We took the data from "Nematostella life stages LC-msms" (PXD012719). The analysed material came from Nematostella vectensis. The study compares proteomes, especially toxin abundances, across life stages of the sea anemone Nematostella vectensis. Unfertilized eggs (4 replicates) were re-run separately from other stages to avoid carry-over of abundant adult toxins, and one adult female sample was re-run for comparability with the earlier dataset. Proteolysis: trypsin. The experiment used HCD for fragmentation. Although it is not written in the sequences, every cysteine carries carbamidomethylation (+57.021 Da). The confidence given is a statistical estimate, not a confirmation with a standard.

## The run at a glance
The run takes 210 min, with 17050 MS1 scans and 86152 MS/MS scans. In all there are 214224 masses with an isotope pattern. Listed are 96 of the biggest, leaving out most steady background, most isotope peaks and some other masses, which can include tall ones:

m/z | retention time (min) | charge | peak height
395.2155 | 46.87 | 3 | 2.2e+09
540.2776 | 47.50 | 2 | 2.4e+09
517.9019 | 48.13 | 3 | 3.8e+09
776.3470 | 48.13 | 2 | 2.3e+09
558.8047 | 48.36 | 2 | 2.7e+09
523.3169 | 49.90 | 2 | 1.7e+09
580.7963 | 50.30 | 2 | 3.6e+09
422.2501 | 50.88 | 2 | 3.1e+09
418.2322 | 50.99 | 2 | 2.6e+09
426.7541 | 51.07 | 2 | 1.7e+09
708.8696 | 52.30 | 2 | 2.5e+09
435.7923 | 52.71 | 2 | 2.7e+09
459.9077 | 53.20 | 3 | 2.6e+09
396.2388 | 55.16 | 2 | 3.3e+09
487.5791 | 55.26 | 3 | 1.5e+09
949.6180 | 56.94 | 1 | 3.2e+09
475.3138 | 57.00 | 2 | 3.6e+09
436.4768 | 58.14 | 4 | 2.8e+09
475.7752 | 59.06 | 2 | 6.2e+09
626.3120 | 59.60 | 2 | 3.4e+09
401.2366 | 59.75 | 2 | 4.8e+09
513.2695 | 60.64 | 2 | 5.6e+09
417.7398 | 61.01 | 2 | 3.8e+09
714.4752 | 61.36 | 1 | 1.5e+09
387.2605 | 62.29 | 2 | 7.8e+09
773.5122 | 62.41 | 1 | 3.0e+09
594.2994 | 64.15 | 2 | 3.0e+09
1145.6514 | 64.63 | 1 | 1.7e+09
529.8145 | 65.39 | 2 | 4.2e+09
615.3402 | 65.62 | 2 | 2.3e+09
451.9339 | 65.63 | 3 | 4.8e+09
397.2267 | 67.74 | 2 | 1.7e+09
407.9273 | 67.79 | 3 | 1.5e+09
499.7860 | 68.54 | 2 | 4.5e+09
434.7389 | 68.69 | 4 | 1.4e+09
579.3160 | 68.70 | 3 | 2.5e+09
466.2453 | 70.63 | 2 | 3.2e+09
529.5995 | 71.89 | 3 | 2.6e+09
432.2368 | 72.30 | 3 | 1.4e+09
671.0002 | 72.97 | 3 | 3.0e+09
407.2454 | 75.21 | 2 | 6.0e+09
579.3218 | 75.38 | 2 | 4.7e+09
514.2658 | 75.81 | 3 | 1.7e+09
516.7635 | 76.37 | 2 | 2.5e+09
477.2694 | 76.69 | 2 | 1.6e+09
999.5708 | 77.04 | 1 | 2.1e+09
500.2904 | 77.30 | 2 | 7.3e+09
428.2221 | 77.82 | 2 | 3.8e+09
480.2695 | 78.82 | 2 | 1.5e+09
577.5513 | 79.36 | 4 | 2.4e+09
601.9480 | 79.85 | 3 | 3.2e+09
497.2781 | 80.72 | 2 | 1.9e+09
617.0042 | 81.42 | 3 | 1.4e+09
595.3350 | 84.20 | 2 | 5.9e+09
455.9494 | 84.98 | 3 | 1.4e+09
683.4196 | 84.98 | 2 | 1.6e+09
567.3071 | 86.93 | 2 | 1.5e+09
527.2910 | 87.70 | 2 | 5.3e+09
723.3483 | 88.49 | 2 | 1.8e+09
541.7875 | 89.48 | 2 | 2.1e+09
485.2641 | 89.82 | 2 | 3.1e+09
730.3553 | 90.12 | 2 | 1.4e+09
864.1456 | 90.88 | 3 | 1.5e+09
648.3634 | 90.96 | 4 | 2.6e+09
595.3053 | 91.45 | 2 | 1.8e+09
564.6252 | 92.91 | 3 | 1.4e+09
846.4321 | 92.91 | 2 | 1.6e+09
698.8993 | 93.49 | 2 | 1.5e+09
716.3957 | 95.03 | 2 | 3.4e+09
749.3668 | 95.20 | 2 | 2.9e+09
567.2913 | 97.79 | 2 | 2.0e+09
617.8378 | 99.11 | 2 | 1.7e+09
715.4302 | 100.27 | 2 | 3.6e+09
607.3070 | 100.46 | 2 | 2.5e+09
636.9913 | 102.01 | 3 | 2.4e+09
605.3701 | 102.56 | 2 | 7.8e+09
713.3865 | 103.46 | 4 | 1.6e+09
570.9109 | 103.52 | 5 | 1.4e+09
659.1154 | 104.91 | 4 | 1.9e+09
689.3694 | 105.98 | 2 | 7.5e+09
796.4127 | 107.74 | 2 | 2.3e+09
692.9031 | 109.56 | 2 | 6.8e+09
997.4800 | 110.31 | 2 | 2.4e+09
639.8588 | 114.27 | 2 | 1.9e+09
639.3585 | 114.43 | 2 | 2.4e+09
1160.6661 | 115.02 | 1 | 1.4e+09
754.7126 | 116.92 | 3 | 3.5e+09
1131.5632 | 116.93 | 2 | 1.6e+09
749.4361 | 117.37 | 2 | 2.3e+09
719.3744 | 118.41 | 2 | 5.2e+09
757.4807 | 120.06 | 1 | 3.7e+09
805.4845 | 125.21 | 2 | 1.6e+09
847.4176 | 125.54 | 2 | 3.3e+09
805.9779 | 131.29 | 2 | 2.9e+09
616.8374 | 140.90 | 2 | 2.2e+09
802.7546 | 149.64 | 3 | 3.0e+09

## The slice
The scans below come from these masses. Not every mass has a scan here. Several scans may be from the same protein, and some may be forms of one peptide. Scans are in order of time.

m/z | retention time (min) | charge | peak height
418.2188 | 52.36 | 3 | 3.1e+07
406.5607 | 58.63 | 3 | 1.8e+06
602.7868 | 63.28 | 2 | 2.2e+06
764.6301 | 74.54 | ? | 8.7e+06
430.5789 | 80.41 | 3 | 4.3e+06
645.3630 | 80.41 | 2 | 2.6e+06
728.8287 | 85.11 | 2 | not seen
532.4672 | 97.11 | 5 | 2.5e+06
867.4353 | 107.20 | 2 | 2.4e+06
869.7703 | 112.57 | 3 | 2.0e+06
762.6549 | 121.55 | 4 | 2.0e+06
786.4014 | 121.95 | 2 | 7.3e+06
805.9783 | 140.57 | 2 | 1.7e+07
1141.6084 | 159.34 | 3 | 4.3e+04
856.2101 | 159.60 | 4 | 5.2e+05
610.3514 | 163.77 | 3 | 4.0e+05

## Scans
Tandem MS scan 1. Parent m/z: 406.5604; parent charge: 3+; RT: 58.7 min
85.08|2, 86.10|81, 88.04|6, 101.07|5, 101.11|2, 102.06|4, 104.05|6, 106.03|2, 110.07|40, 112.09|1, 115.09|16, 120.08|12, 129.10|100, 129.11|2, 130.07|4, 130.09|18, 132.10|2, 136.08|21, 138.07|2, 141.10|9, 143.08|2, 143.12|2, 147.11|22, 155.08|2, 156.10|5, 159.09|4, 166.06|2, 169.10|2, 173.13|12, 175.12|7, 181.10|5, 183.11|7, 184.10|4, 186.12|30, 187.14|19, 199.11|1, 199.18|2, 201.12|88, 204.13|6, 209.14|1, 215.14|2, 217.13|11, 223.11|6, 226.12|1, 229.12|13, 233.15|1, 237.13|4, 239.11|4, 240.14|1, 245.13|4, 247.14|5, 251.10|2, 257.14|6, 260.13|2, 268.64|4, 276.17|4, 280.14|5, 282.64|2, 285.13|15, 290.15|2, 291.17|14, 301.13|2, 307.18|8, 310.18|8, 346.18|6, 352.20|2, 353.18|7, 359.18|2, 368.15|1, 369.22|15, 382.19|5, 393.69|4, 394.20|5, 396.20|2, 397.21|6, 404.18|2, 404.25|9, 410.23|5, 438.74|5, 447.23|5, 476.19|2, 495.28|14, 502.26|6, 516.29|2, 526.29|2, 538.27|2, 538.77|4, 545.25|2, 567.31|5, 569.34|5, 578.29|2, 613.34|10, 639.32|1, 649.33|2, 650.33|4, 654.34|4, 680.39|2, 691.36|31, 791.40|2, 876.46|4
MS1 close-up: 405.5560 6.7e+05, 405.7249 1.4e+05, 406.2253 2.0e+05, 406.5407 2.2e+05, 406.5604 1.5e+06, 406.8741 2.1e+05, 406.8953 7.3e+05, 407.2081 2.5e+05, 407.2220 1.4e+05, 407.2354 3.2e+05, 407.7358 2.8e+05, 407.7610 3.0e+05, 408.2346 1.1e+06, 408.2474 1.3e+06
Peptide call: DLLGKPFHYK
Chance of being right: 99%
Not ruled out: none
Source protein: Kinesin-like protein 6 (NEMVEDRAFT_v1g245960, A7SL10)
Peak labels:
147.11	y1
310.18	y2
447.23	y3
691.36	y5
346.18	y5²⁺
410.23	y6²⁺
876.46	y7
438.74	y7²⁺
495.28	y8²⁺
229.12	b2
129.10	y1-H2O
130.09	y1-NH3
88.04	a1
201.12	a2
186.12	int GK
217.13	int PF-CO
245.13	int PF
257.14	int FH-CO
285.13	int FH
301.13	int HY
382.19	int PFH
545.25	int PFHY
86.10	imm(L/I)
101.11	imm(K)
110.07	imm(H)
120.08	imm(F)
136.08	imm(Y)

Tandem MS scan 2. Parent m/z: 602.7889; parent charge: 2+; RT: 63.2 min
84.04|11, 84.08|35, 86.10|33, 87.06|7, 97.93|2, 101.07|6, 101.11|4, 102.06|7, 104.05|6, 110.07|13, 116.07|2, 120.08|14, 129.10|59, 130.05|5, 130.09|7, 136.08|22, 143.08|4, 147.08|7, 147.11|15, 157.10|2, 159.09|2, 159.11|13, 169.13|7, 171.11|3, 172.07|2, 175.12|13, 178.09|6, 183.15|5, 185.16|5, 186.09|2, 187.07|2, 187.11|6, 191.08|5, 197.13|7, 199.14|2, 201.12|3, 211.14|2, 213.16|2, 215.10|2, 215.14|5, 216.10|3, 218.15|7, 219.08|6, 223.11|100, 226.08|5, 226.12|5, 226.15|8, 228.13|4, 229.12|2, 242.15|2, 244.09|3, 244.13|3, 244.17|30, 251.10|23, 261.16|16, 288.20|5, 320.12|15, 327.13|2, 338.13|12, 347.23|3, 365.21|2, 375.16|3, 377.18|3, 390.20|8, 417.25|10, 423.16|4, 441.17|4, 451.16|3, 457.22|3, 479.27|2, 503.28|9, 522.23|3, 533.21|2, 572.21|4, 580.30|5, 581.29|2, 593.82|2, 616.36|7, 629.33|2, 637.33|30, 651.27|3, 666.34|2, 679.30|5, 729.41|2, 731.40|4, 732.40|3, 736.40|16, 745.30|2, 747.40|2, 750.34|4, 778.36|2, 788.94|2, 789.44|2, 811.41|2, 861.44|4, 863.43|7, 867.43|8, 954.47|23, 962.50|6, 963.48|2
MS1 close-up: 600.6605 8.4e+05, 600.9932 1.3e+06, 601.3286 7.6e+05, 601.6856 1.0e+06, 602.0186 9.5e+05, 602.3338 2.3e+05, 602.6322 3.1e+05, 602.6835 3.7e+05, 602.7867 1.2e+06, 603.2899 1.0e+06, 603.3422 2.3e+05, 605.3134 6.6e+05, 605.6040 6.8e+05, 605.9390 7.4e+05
Peptide call: SYSMVGYGVNK
Chance of being right: 99%
Not ruled out: none
Source protein: Kinesin-like protein 6 (NEMVEDRAFT_v1g245960, A7SL10)
Peak labels:
147.11	y1
261.16	y2
417.25	y4
637.33	y6
736.40	y7
867.43	y8
954.47	y9
251.10	b2
338.13	b3
129.10	y1-H2O
130.09	y1-NH3
244.13	y2-NH3
320.12	b3-H2O
451.16	b4-H2O
223.11	a2
377.18	int VGYG
84.08	imm(K-NH3)
87.06	imm(N)
101.11	imm(K)
104.05	imm(M)
136.08	imm(Y)
Likely also present: ENTNMLLGDAK, charge 2, m/z 603.30; its peaks: y2 218.15, b2 244.09, y4 390.20, y5 503.28, y6 616.36, y9 962.50

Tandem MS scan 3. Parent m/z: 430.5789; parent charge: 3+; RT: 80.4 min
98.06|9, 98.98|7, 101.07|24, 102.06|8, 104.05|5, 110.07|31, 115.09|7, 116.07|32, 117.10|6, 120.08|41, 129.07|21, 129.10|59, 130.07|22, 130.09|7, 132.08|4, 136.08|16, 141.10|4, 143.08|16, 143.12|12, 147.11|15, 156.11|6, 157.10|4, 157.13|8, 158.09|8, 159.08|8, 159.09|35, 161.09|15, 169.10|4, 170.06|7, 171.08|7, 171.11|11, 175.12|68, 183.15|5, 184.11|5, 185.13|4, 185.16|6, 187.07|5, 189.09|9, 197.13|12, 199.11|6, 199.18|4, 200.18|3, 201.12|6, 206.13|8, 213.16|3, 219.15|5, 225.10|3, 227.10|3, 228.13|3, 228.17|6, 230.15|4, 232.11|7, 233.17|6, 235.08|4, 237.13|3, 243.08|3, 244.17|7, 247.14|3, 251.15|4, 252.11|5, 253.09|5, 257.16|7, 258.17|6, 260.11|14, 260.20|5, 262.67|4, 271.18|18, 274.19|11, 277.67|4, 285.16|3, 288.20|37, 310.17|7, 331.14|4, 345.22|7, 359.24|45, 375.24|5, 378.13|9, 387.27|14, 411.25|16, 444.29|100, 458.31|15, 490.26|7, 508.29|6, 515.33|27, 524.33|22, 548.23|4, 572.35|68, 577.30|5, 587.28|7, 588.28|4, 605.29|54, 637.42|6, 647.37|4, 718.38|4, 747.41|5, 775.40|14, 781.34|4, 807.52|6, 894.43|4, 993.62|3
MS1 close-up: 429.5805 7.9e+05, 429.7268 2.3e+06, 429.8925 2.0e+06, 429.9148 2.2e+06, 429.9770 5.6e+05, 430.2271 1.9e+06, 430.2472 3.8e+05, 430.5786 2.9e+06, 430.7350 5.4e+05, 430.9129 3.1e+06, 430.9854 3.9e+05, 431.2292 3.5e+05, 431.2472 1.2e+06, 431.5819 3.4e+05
Peptide call: KVFDDLGAGVLR
Chance of being right: 99%
Not ruled out: none
Source protein: Kinesin-like protein 6 (NEMVEDRAFT_v1g245960, A7SL10)
Peak labels:
175.12	y1
288.20	y2
387.27	y3
444.29	y4
515.33	y5
258.17	y5²⁺
572.35	y6
228.17	b2
375.24	b3
490.26	b4
605.29	b5
718.38	b6
775.40	b7
158.09	y1-NH3
271.18	y2-NH3
587.28	b5-H2O
200.18	a2
577.30	a5
747.41	a7
228.13	int AGV
285.16	int GAGV
378.13	int FDD
120.08	imm(F)

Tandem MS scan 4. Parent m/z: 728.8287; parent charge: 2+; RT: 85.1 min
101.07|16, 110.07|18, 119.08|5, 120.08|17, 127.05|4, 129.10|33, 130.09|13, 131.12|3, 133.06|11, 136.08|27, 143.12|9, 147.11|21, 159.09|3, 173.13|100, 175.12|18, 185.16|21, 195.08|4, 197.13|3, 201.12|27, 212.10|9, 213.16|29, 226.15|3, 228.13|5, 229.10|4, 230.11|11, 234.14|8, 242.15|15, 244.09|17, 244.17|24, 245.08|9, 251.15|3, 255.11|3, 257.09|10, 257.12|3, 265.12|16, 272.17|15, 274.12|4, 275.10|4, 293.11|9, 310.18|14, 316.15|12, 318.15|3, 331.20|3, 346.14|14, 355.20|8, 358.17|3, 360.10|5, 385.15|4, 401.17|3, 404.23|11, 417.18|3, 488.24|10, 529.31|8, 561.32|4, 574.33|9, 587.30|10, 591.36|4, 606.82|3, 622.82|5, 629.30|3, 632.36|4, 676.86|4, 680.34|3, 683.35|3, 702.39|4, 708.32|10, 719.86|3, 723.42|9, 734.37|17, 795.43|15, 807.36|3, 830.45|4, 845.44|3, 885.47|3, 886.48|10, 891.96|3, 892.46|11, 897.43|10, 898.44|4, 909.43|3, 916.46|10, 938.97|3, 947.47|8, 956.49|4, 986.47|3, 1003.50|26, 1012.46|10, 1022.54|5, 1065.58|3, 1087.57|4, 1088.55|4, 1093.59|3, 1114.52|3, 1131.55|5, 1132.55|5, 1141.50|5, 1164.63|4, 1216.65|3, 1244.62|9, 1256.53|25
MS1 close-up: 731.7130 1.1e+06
Peptide call: SLDEDYFVDEPK
Chance of being right: 99%
Not ruled out: none
Source protein: Kinesin-like protein 6 (NEMVEDRAFT_v1g245960, A7SL10)
Peak labels:
147.11	y1
244.17	y2
488.24	y4
587.30	y5
734.37	y6
897.43	y7
1012.46	y8
1141.50	y9
1256.53	y10
201.12	b2
316.15	b3
129.10	y1-H2O
130.09	y1-NH3
226.15	y2-H2O
355.20	y3-H2O
173.13	a2
360.10	int DED
120.08	imm(F)
136.08	imm(Y)

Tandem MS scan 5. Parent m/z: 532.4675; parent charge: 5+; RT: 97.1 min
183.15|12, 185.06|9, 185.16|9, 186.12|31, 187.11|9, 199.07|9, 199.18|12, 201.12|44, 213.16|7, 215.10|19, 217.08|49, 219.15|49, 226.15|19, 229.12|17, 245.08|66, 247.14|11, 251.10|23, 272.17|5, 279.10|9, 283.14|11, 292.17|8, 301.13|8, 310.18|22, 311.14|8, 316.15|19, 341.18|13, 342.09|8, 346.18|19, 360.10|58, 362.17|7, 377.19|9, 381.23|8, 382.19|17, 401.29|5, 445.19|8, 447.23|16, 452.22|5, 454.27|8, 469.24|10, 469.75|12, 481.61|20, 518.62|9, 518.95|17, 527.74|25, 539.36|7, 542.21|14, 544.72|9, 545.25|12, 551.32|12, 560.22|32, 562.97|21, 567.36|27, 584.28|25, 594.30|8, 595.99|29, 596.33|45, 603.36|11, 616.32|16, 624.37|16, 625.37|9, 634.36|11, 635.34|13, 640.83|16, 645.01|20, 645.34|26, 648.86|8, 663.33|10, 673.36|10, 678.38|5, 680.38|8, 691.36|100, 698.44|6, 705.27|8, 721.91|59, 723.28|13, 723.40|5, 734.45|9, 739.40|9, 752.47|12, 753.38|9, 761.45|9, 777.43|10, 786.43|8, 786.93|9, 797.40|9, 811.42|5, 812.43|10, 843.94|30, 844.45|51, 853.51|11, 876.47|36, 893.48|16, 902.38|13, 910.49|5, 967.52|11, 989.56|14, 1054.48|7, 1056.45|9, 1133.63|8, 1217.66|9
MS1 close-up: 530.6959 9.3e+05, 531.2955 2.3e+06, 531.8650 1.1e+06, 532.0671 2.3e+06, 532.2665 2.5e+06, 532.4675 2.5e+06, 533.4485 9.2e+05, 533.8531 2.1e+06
Peptide call: SLDEDYFVDEPKDLLGKPFHYK isolated at M+3
Chance of being right: 99%
Not ruled out: none
Source protein: Kinesin-like protein 6 (NEMVEDRAFT_v1g245960, A7SL10)
Peak labels:
310.18	y2
447.23	y3
594.30	y4
691.36	y5
346.18	y5²⁺
876.47	y7
989.56	y8
1217.66	y10
721.91	y12²⁺
481.61	y12³⁺
786.43	y13²⁺
843.94	y14²⁺
562.97	y14³⁺
893.48	y15²⁺
595.99	y15³⁺
645.01	y16³⁺
201.12	b2
316.15	b3
445.19	b4
560.22	b5
723.28	b6
292.17	y2-H2O
777.43	y13-H2O²⁺
542.21	b5-H2O
705.27	b6-H2O
341.18	int PKD
342.09	int DED-H2O
360.10	int DED
362.17	int FVD
382.19	int PFH
454.27	int PKDL
545.25	int PFHY
624.37	int PKDLLG
596.33	y15³⁺ 13C
645.34	y16³⁺ 13C
786.93	y13²⁺ 13C
844.45	y14²⁺ 13C

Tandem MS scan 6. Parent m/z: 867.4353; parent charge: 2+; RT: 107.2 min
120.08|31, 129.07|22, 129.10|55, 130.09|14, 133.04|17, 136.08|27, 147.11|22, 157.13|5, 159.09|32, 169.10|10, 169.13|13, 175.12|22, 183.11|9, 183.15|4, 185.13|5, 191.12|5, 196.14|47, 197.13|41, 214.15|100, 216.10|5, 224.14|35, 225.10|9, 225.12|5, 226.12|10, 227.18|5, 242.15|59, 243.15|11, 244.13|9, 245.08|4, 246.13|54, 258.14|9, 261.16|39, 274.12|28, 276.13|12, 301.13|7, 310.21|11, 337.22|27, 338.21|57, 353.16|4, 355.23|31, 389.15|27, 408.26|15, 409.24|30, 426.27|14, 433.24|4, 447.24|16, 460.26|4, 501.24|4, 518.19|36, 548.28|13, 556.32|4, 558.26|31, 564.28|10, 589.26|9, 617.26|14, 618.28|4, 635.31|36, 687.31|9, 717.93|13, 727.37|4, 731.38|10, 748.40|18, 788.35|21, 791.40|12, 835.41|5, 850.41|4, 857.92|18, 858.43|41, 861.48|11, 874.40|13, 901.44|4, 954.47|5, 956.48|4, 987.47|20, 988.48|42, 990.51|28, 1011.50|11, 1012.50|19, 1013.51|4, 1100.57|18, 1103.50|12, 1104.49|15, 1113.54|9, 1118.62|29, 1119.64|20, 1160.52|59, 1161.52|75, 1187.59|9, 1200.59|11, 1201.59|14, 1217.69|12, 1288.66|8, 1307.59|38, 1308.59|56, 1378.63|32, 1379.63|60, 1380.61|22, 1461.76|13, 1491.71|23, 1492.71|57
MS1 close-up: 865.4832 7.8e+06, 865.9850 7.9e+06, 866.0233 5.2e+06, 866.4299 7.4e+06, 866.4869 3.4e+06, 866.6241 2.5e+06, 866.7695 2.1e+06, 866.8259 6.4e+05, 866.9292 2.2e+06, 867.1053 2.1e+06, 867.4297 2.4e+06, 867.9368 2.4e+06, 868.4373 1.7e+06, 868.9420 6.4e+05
Peptide call: QILAFGDSLTEGYYR isolated at M+1
Chance of being right: 99%
Not ruled out: none
Source protein: SGNH hydrolase-type esterase domain-containing protein (NEMVEDRAFT_v1g238792, A7RJR5)
Peak labels:
175.12	y1
558.26	y4
687.31	y5
788.35	y6
901.44	y7
988.48	y8
1103.50	y9
1160.52	y10
1307.59	y11
1378.63	y12
1491.71	y13
242.15	b2
355.23	b3
426.27	b4
224.14	b2-H2O
225.12	b2-NH3
337.22	b3-H2O
338.21	b3-NH3
408.26	b4-H2O
409.24	b4-NH3
214.15	a2
857.92	p-H2O²⁺
858.43	p-NH3²⁺
276.13	int AFG
120.08	imm(F)
136.08	imm(Y)
1161.52	y10 13C
1308.59	y11 13C
1379.63	y12 13C
1492.71	y13 13C

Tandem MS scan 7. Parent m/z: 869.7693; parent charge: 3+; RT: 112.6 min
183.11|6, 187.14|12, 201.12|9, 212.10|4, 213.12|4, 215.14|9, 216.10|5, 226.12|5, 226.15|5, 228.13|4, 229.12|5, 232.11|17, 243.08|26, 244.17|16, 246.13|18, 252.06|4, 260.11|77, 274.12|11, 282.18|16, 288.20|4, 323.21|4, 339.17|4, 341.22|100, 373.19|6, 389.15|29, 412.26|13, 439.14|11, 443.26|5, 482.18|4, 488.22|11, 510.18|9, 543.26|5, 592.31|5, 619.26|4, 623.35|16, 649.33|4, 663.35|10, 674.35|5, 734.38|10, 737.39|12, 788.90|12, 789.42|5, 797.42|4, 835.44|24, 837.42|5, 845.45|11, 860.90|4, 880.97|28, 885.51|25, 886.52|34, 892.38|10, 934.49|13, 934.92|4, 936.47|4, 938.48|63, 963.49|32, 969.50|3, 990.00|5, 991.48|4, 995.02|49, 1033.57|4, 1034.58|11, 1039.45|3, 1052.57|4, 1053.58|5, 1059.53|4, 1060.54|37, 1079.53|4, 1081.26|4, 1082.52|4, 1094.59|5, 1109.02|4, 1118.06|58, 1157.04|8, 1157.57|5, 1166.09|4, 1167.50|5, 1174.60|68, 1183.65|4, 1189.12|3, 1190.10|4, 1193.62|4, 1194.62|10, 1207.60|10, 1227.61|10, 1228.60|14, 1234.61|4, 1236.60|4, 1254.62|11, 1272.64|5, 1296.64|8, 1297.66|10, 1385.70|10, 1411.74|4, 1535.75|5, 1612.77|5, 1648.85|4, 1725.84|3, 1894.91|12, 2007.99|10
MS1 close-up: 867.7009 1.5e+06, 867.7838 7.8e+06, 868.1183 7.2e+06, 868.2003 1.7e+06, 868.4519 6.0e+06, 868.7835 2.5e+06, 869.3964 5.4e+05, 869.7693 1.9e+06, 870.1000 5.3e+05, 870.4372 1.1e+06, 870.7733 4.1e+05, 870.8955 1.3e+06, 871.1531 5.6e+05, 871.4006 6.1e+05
Peptide call: VCLDMIDALTQIRDPENPNAPPK
Chance of being right: 99%
Not ruled out: none
Source protein: Kinesin-like protein 6 (NEMVEDRAFT_v1g245960, A7SL10)
Peak labels:
244.17	y2
341.22	y3
412.26	y4
623.35	y6
737.39	y7
963.49	y9
1234.61	y11
674.35	y12²⁺
788.90	y14²⁺
845.45	y15²⁺
880.97	y16²⁺
938.48	y17²⁺
995.02	y18²⁺
1060.54	y19²⁺
1118.06	y20²⁺
1174.60	y21²⁺
1254.62	y22²⁺
260.11	b2
373.19	b3
488.22	b4
619.26	b5
226.15	y2-H2O
323.21	y3-H2O
1166.09	y21-NH3²⁺
232.11	a2
187.14	int LT-CO
201.12	int LD-CO
212.10	int NP
215.14	int LT
229.12	int LD
246.13	int CL-CO
274.12	int CL
389.15	int CLD

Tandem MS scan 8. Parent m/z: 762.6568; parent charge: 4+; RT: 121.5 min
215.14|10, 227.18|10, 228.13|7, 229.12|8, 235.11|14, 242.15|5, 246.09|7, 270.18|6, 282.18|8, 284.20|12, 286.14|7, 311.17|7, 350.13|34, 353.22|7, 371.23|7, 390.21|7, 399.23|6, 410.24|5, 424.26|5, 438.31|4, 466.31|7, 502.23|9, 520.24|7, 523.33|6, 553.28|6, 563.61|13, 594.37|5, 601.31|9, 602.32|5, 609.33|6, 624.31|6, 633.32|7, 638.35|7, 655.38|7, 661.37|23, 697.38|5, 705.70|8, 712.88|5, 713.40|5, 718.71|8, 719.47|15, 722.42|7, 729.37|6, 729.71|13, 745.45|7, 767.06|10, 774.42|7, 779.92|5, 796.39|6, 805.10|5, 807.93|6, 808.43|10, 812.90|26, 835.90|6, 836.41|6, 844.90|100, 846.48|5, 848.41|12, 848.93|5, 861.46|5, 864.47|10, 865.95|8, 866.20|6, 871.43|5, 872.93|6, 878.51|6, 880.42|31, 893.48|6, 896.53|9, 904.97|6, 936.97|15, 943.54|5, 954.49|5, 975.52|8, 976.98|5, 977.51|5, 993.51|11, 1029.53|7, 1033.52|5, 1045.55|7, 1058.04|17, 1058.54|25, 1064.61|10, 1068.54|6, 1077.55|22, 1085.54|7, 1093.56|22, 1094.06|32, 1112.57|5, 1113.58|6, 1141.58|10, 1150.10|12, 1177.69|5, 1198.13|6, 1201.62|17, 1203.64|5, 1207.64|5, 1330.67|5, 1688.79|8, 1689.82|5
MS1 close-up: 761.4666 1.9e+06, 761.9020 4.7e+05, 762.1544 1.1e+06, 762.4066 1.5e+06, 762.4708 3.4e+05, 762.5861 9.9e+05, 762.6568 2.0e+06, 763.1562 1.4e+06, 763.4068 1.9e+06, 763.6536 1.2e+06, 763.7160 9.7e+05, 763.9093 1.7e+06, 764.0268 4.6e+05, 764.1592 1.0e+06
Peptide call: SFDIGIILAGTNDLGVKEPEEGKPLFER isolated at M+3
Chance of being right: 99%
Not ruled out: none
Source protein: SGNH hydrolase-type esterase domain-containing protein (NEMVEDRAFT_v1g238792, A7RJR5)
Peak labels:
661.37	y5
846.48	y7
975.52	y8
1201.62	y10
601.31	y10²⁺
1330.67	y11
807.93	y14²⁺
864.47	y15²⁺
1029.53	y18²⁺
1058.04	y19²⁺
705.70	y19³⁺
1093.56	y20²⁺
729.37	y20³⁺
1150.10	y21²⁺
767.06	y21³⁺
861.46	y24³⁺
235.11	b2
350.13	b3
520.24	b5
633.32	b6
1141.58	y21-NH3²⁺
1198.13	y22-NH3²⁺
502.23	b5-H2O
242.15	int LAG
270.18	int LGV
284.20	int IGI
286.14	int DIG
399.23	int DIGI
808.43	y14²⁺ 13C
1058.54	y19²⁺ 13C
1094.06	y20²⁺ 13C

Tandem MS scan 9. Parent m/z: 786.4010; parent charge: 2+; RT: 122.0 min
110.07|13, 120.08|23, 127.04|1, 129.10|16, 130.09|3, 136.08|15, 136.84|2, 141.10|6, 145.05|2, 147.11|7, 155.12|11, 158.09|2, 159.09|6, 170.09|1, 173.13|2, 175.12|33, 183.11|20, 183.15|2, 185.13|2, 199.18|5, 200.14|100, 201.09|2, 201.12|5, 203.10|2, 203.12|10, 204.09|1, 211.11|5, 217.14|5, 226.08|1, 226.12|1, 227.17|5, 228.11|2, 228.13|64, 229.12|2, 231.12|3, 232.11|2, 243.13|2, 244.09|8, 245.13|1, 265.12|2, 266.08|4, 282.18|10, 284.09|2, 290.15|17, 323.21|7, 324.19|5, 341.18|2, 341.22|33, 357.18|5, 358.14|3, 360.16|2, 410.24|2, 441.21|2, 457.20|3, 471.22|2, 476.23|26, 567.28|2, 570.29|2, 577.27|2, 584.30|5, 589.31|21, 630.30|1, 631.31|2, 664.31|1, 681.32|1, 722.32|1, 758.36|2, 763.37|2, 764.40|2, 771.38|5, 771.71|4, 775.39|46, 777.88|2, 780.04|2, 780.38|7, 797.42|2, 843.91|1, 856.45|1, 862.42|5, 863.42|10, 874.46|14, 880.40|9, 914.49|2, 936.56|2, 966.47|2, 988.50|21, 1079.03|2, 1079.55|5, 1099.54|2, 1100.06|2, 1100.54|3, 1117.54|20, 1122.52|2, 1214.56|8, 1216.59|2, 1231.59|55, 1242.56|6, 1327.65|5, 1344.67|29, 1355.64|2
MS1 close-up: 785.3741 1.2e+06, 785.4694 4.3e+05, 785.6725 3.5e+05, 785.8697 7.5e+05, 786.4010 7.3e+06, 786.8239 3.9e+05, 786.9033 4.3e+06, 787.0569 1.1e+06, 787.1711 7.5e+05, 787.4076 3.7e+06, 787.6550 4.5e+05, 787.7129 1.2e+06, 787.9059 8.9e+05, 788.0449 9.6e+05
Peptide call: NLLNENVWLWDR
Chance of being right: 99%
Not ruled out: none
Source protein: Kinesin-like protein 6 (NEMVEDRAFT_v1g245960, A7SL10)
Peak labels:
175.12	y1
290.15	y2
476.23	y3
589.31	y4
775.39	y5
874.46	y6
988.50	y7
1117.54	y8
1231.59	y9
1344.67	y10
228.13	b2
341.22	b3
584.30	b5
797.42	b7
158.09	y1-NH3
758.36	y5-NH3
856.45	y6-H2O
1099.54	y8-H2O
1214.56	y9-NH3
1327.65	y10-NH3
211.11	b2-NH3
323.21	b3-H2O
324.19	b3-NH3
567.28	b5-NH3
681.32	b6-NH3
780.38	b7-NH3
966.47	b8-NH3
1079.55	b9-NH3
200.14	a2
199.18	int LL-CO
226.08	int NE-H2O
227.17	int LL
244.09	int NE
357.18	int LNE
358.14	int NEN
457.20	int NENV
471.22	int LNEN
159.09	imm(W)
1100.54	y8-H2O 13C

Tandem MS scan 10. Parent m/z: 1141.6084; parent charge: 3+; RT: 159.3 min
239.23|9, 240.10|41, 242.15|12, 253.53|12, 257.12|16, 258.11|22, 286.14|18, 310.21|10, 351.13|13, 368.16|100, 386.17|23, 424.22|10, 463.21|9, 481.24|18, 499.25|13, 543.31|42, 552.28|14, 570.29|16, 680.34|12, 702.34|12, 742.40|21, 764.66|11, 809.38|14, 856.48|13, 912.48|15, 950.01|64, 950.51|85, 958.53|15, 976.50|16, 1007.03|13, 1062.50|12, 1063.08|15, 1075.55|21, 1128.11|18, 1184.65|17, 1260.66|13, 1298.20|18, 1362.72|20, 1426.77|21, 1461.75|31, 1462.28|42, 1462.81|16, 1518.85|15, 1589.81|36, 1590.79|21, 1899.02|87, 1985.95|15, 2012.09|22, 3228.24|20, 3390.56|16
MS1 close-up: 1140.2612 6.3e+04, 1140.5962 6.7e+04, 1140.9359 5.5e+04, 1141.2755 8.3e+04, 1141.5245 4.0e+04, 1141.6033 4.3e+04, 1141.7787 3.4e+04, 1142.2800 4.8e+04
Peptide call: EQQLAQEQ(+0.98)VLELLPLVSEINAVSEELDKQK isolated at M+1
Chance of being right: 85%
Not ruled out: something else (15%)
Source protein: Kinesin-like protein 6 (NEMVEDRAFT_v1g245960, A7SL10)
Peak labels:
976.50	y8
1075.55	y9
1260.66	y11
1589.81	y14
1899.02	y17
950.01	y17²⁺
2012.09	y18
1063.08	y19²⁺
1298.20	y23²⁺
1362.72	y24²⁺
1426.77	y25²⁺
1462.28	y26²⁺
1518.85	y27²⁺
258.11	b2
386.17	b3
499.25	b4
570.29	b5
742.40	y6-H2O
240.10	b2-H2O
368.16	b3-H2O
481.24	b4-H2O
552.28	b5-H2O
680.34	b6-H2O
809.38	b7-H2O
242.15	int QL
257.12	int QQ
310.21	int PLV
950.51	y17²⁺ 13C

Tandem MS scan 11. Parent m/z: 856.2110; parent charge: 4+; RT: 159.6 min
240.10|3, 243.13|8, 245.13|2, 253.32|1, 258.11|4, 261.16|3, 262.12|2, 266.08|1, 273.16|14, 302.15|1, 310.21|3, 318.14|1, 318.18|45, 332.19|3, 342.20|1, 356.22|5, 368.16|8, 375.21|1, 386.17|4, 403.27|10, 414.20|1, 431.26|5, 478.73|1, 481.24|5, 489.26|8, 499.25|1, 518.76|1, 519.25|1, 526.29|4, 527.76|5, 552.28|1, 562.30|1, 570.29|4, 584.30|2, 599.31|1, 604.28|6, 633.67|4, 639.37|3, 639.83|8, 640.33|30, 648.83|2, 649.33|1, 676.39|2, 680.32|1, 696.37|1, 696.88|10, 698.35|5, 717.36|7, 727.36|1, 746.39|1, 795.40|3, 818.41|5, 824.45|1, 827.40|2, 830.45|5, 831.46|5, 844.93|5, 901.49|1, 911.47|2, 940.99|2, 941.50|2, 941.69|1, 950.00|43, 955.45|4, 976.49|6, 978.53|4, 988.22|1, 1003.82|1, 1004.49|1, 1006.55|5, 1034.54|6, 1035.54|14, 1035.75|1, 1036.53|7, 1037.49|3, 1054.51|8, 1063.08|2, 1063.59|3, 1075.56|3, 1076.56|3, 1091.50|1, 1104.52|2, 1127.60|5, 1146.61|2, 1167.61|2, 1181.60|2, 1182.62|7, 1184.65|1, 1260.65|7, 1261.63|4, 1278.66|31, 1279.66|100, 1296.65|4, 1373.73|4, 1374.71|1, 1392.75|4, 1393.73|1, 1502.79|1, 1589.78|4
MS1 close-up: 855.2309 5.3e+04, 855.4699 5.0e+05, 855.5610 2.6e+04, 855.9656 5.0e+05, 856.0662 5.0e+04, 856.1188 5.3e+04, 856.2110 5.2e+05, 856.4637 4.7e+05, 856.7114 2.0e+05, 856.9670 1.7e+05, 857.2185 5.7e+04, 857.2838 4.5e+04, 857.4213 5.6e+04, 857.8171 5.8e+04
Peptide call: EQQLAQEQVLELLPLVSEINAVSEELDKQK isolated at M+1
Chance of being right: 99%
Not ruled out: none
Source protein: Kinesin-like protein 6 (NEMVEDRAFT_v1g245960, A7SL10)
Peak labels:
403.27	y3
976.49	y8
1075.56	y9
1146.61	y10
1260.65	y11
1373.73	y12
1502.79	y13
1589.78	y14
795.40	y14²⁺
844.93	y15²⁺
901.49	y16²⁺
950.00	y17²⁺
633.67	y17³⁺
1006.55	y18²⁺
1063.08	y19²⁺
1127.60	y20²⁺
258.11	b2
386.17	b3
499.25	b4
570.29	b5
698.35	b6
827.40	b7
955.45	b8
1054.51	b9
1167.61	b10
1296.65	b11
940.99	y17-H2O²⁺
941.50	y17-NH3²⁺
240.10	b2-H2O
368.16	b3-H2O
481.24	b4-H2O
552.28	b5-H2O
1037.49	b9-NH3
310.21	int PLV
342.20	int VLE
356.22	int LEL
526.29	int PLVSE
1063.59	y19²⁺ 13C
1076.56	y9 13C

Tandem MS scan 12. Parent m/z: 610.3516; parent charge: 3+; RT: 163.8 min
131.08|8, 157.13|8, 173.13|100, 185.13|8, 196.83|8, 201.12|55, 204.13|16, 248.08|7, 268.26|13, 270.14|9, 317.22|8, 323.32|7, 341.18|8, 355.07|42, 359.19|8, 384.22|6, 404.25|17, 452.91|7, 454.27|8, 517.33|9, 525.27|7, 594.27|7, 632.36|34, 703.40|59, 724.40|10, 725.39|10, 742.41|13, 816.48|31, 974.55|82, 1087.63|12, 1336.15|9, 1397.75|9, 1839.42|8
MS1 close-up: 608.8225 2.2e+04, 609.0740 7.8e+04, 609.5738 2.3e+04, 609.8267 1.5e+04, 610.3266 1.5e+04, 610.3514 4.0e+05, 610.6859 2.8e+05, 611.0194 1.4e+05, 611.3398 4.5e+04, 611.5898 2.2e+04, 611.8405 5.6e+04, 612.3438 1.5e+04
Peptide call: SLSALGNVISALADLSLGK
Chance of being right: 99%
Not ruled out: none
Source protein: Kinesin-like protein 6 (NEMVEDRAFT_v1g245960, A7SL10)
Peak labels:
204.13	y2
317.22	y3
404.25	y4
517.33	y5
632.36	y6
703.40	y7
816.48	y8
974.55	y10
1087.63	y11
201.12	b2
359.19	b4
742.41	b8
270.14	b3-H2O
341.18	b4-H2O
454.27	b5-H2O
724.40	b8-H2O
725.39	b8-NH3
173.13	a2
157.13	int AL-CO
185.13	int AL
384.22	int LGNV

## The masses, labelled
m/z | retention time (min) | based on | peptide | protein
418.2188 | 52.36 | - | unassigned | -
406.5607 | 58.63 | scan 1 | DLLGKPFHYK | Kinesin-like protein 6 (A7SL10)
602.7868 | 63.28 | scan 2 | SYSMVGYGVNK | Kinesin-like protein 6 (A7SL10)
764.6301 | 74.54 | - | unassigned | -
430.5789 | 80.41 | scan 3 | KVFDDLGAGVLR | Kinesin-like protein 6 (A7SL10)
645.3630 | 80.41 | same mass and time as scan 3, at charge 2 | KVFDDLGAGVLR | Kinesin-like protein 6 (A7SL10)
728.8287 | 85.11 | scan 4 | SLDEDYFVDEPK | Kinesin-like protein 6 (A7SL10)
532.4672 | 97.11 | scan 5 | SLDEDYFVDEPKDLLGKPFHYK isolated at M+3 | Kinesin-like protein 6 (A7SL10)
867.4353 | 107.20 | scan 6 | QILAFGDSLTEGYYR isolated at M+1 | SGNH hydrolase-type esterase domain-containing protein (A7RJR5)
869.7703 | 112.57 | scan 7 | VCLDMIDALTQIRDPENPNAPPK | Kinesin-like protein 6 (A7SL10)
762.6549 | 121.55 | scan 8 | SFDIGIILAGTNDLGVKEPEEGKPLFER isolated at M+3 | SGNH hydrolase-type esterase domain-containing protein (A7RJR5)
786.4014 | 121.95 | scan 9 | NLLNENVWLWDR | Kinesin-like protein 6 (A7SL10)
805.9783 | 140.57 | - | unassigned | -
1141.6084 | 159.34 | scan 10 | EQQLAQEQ(+0.98)VLELLPLVSEINAVSEELDKQK isolated at M+1 | Kinesin-like protein 6 (A7SL10)
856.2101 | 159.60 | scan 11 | EQQLAQEQVLELLPLVSEINAVSEELDKQK isolated at M+1 | Kinesin-like protein 6 (A7SL10)
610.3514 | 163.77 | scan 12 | SLSALGNVISALADLSLGK | Kinesin-like protein 6 (A7SL10)

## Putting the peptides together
- Scans 1, 2, 3, 4, 5, 7, 9, 10, 11 and 12: 9 peptides of Kinesin-like protein 6 (NEMVEDRAFT_v1g245960, A7SL10). These scans cover residues 26-48, 82-93, 114-124, 283-301, 593-622, 649-660 and 747-768 of its 983 residues.
- Scans 6 and 8: 2 peptides of SGNH hydrolase-type esterase domain-containing protein (NEMVEDRAFT_v1g238792, A7RJR5). These scans cover residues 7-21 and 72-99 of its 205 residues.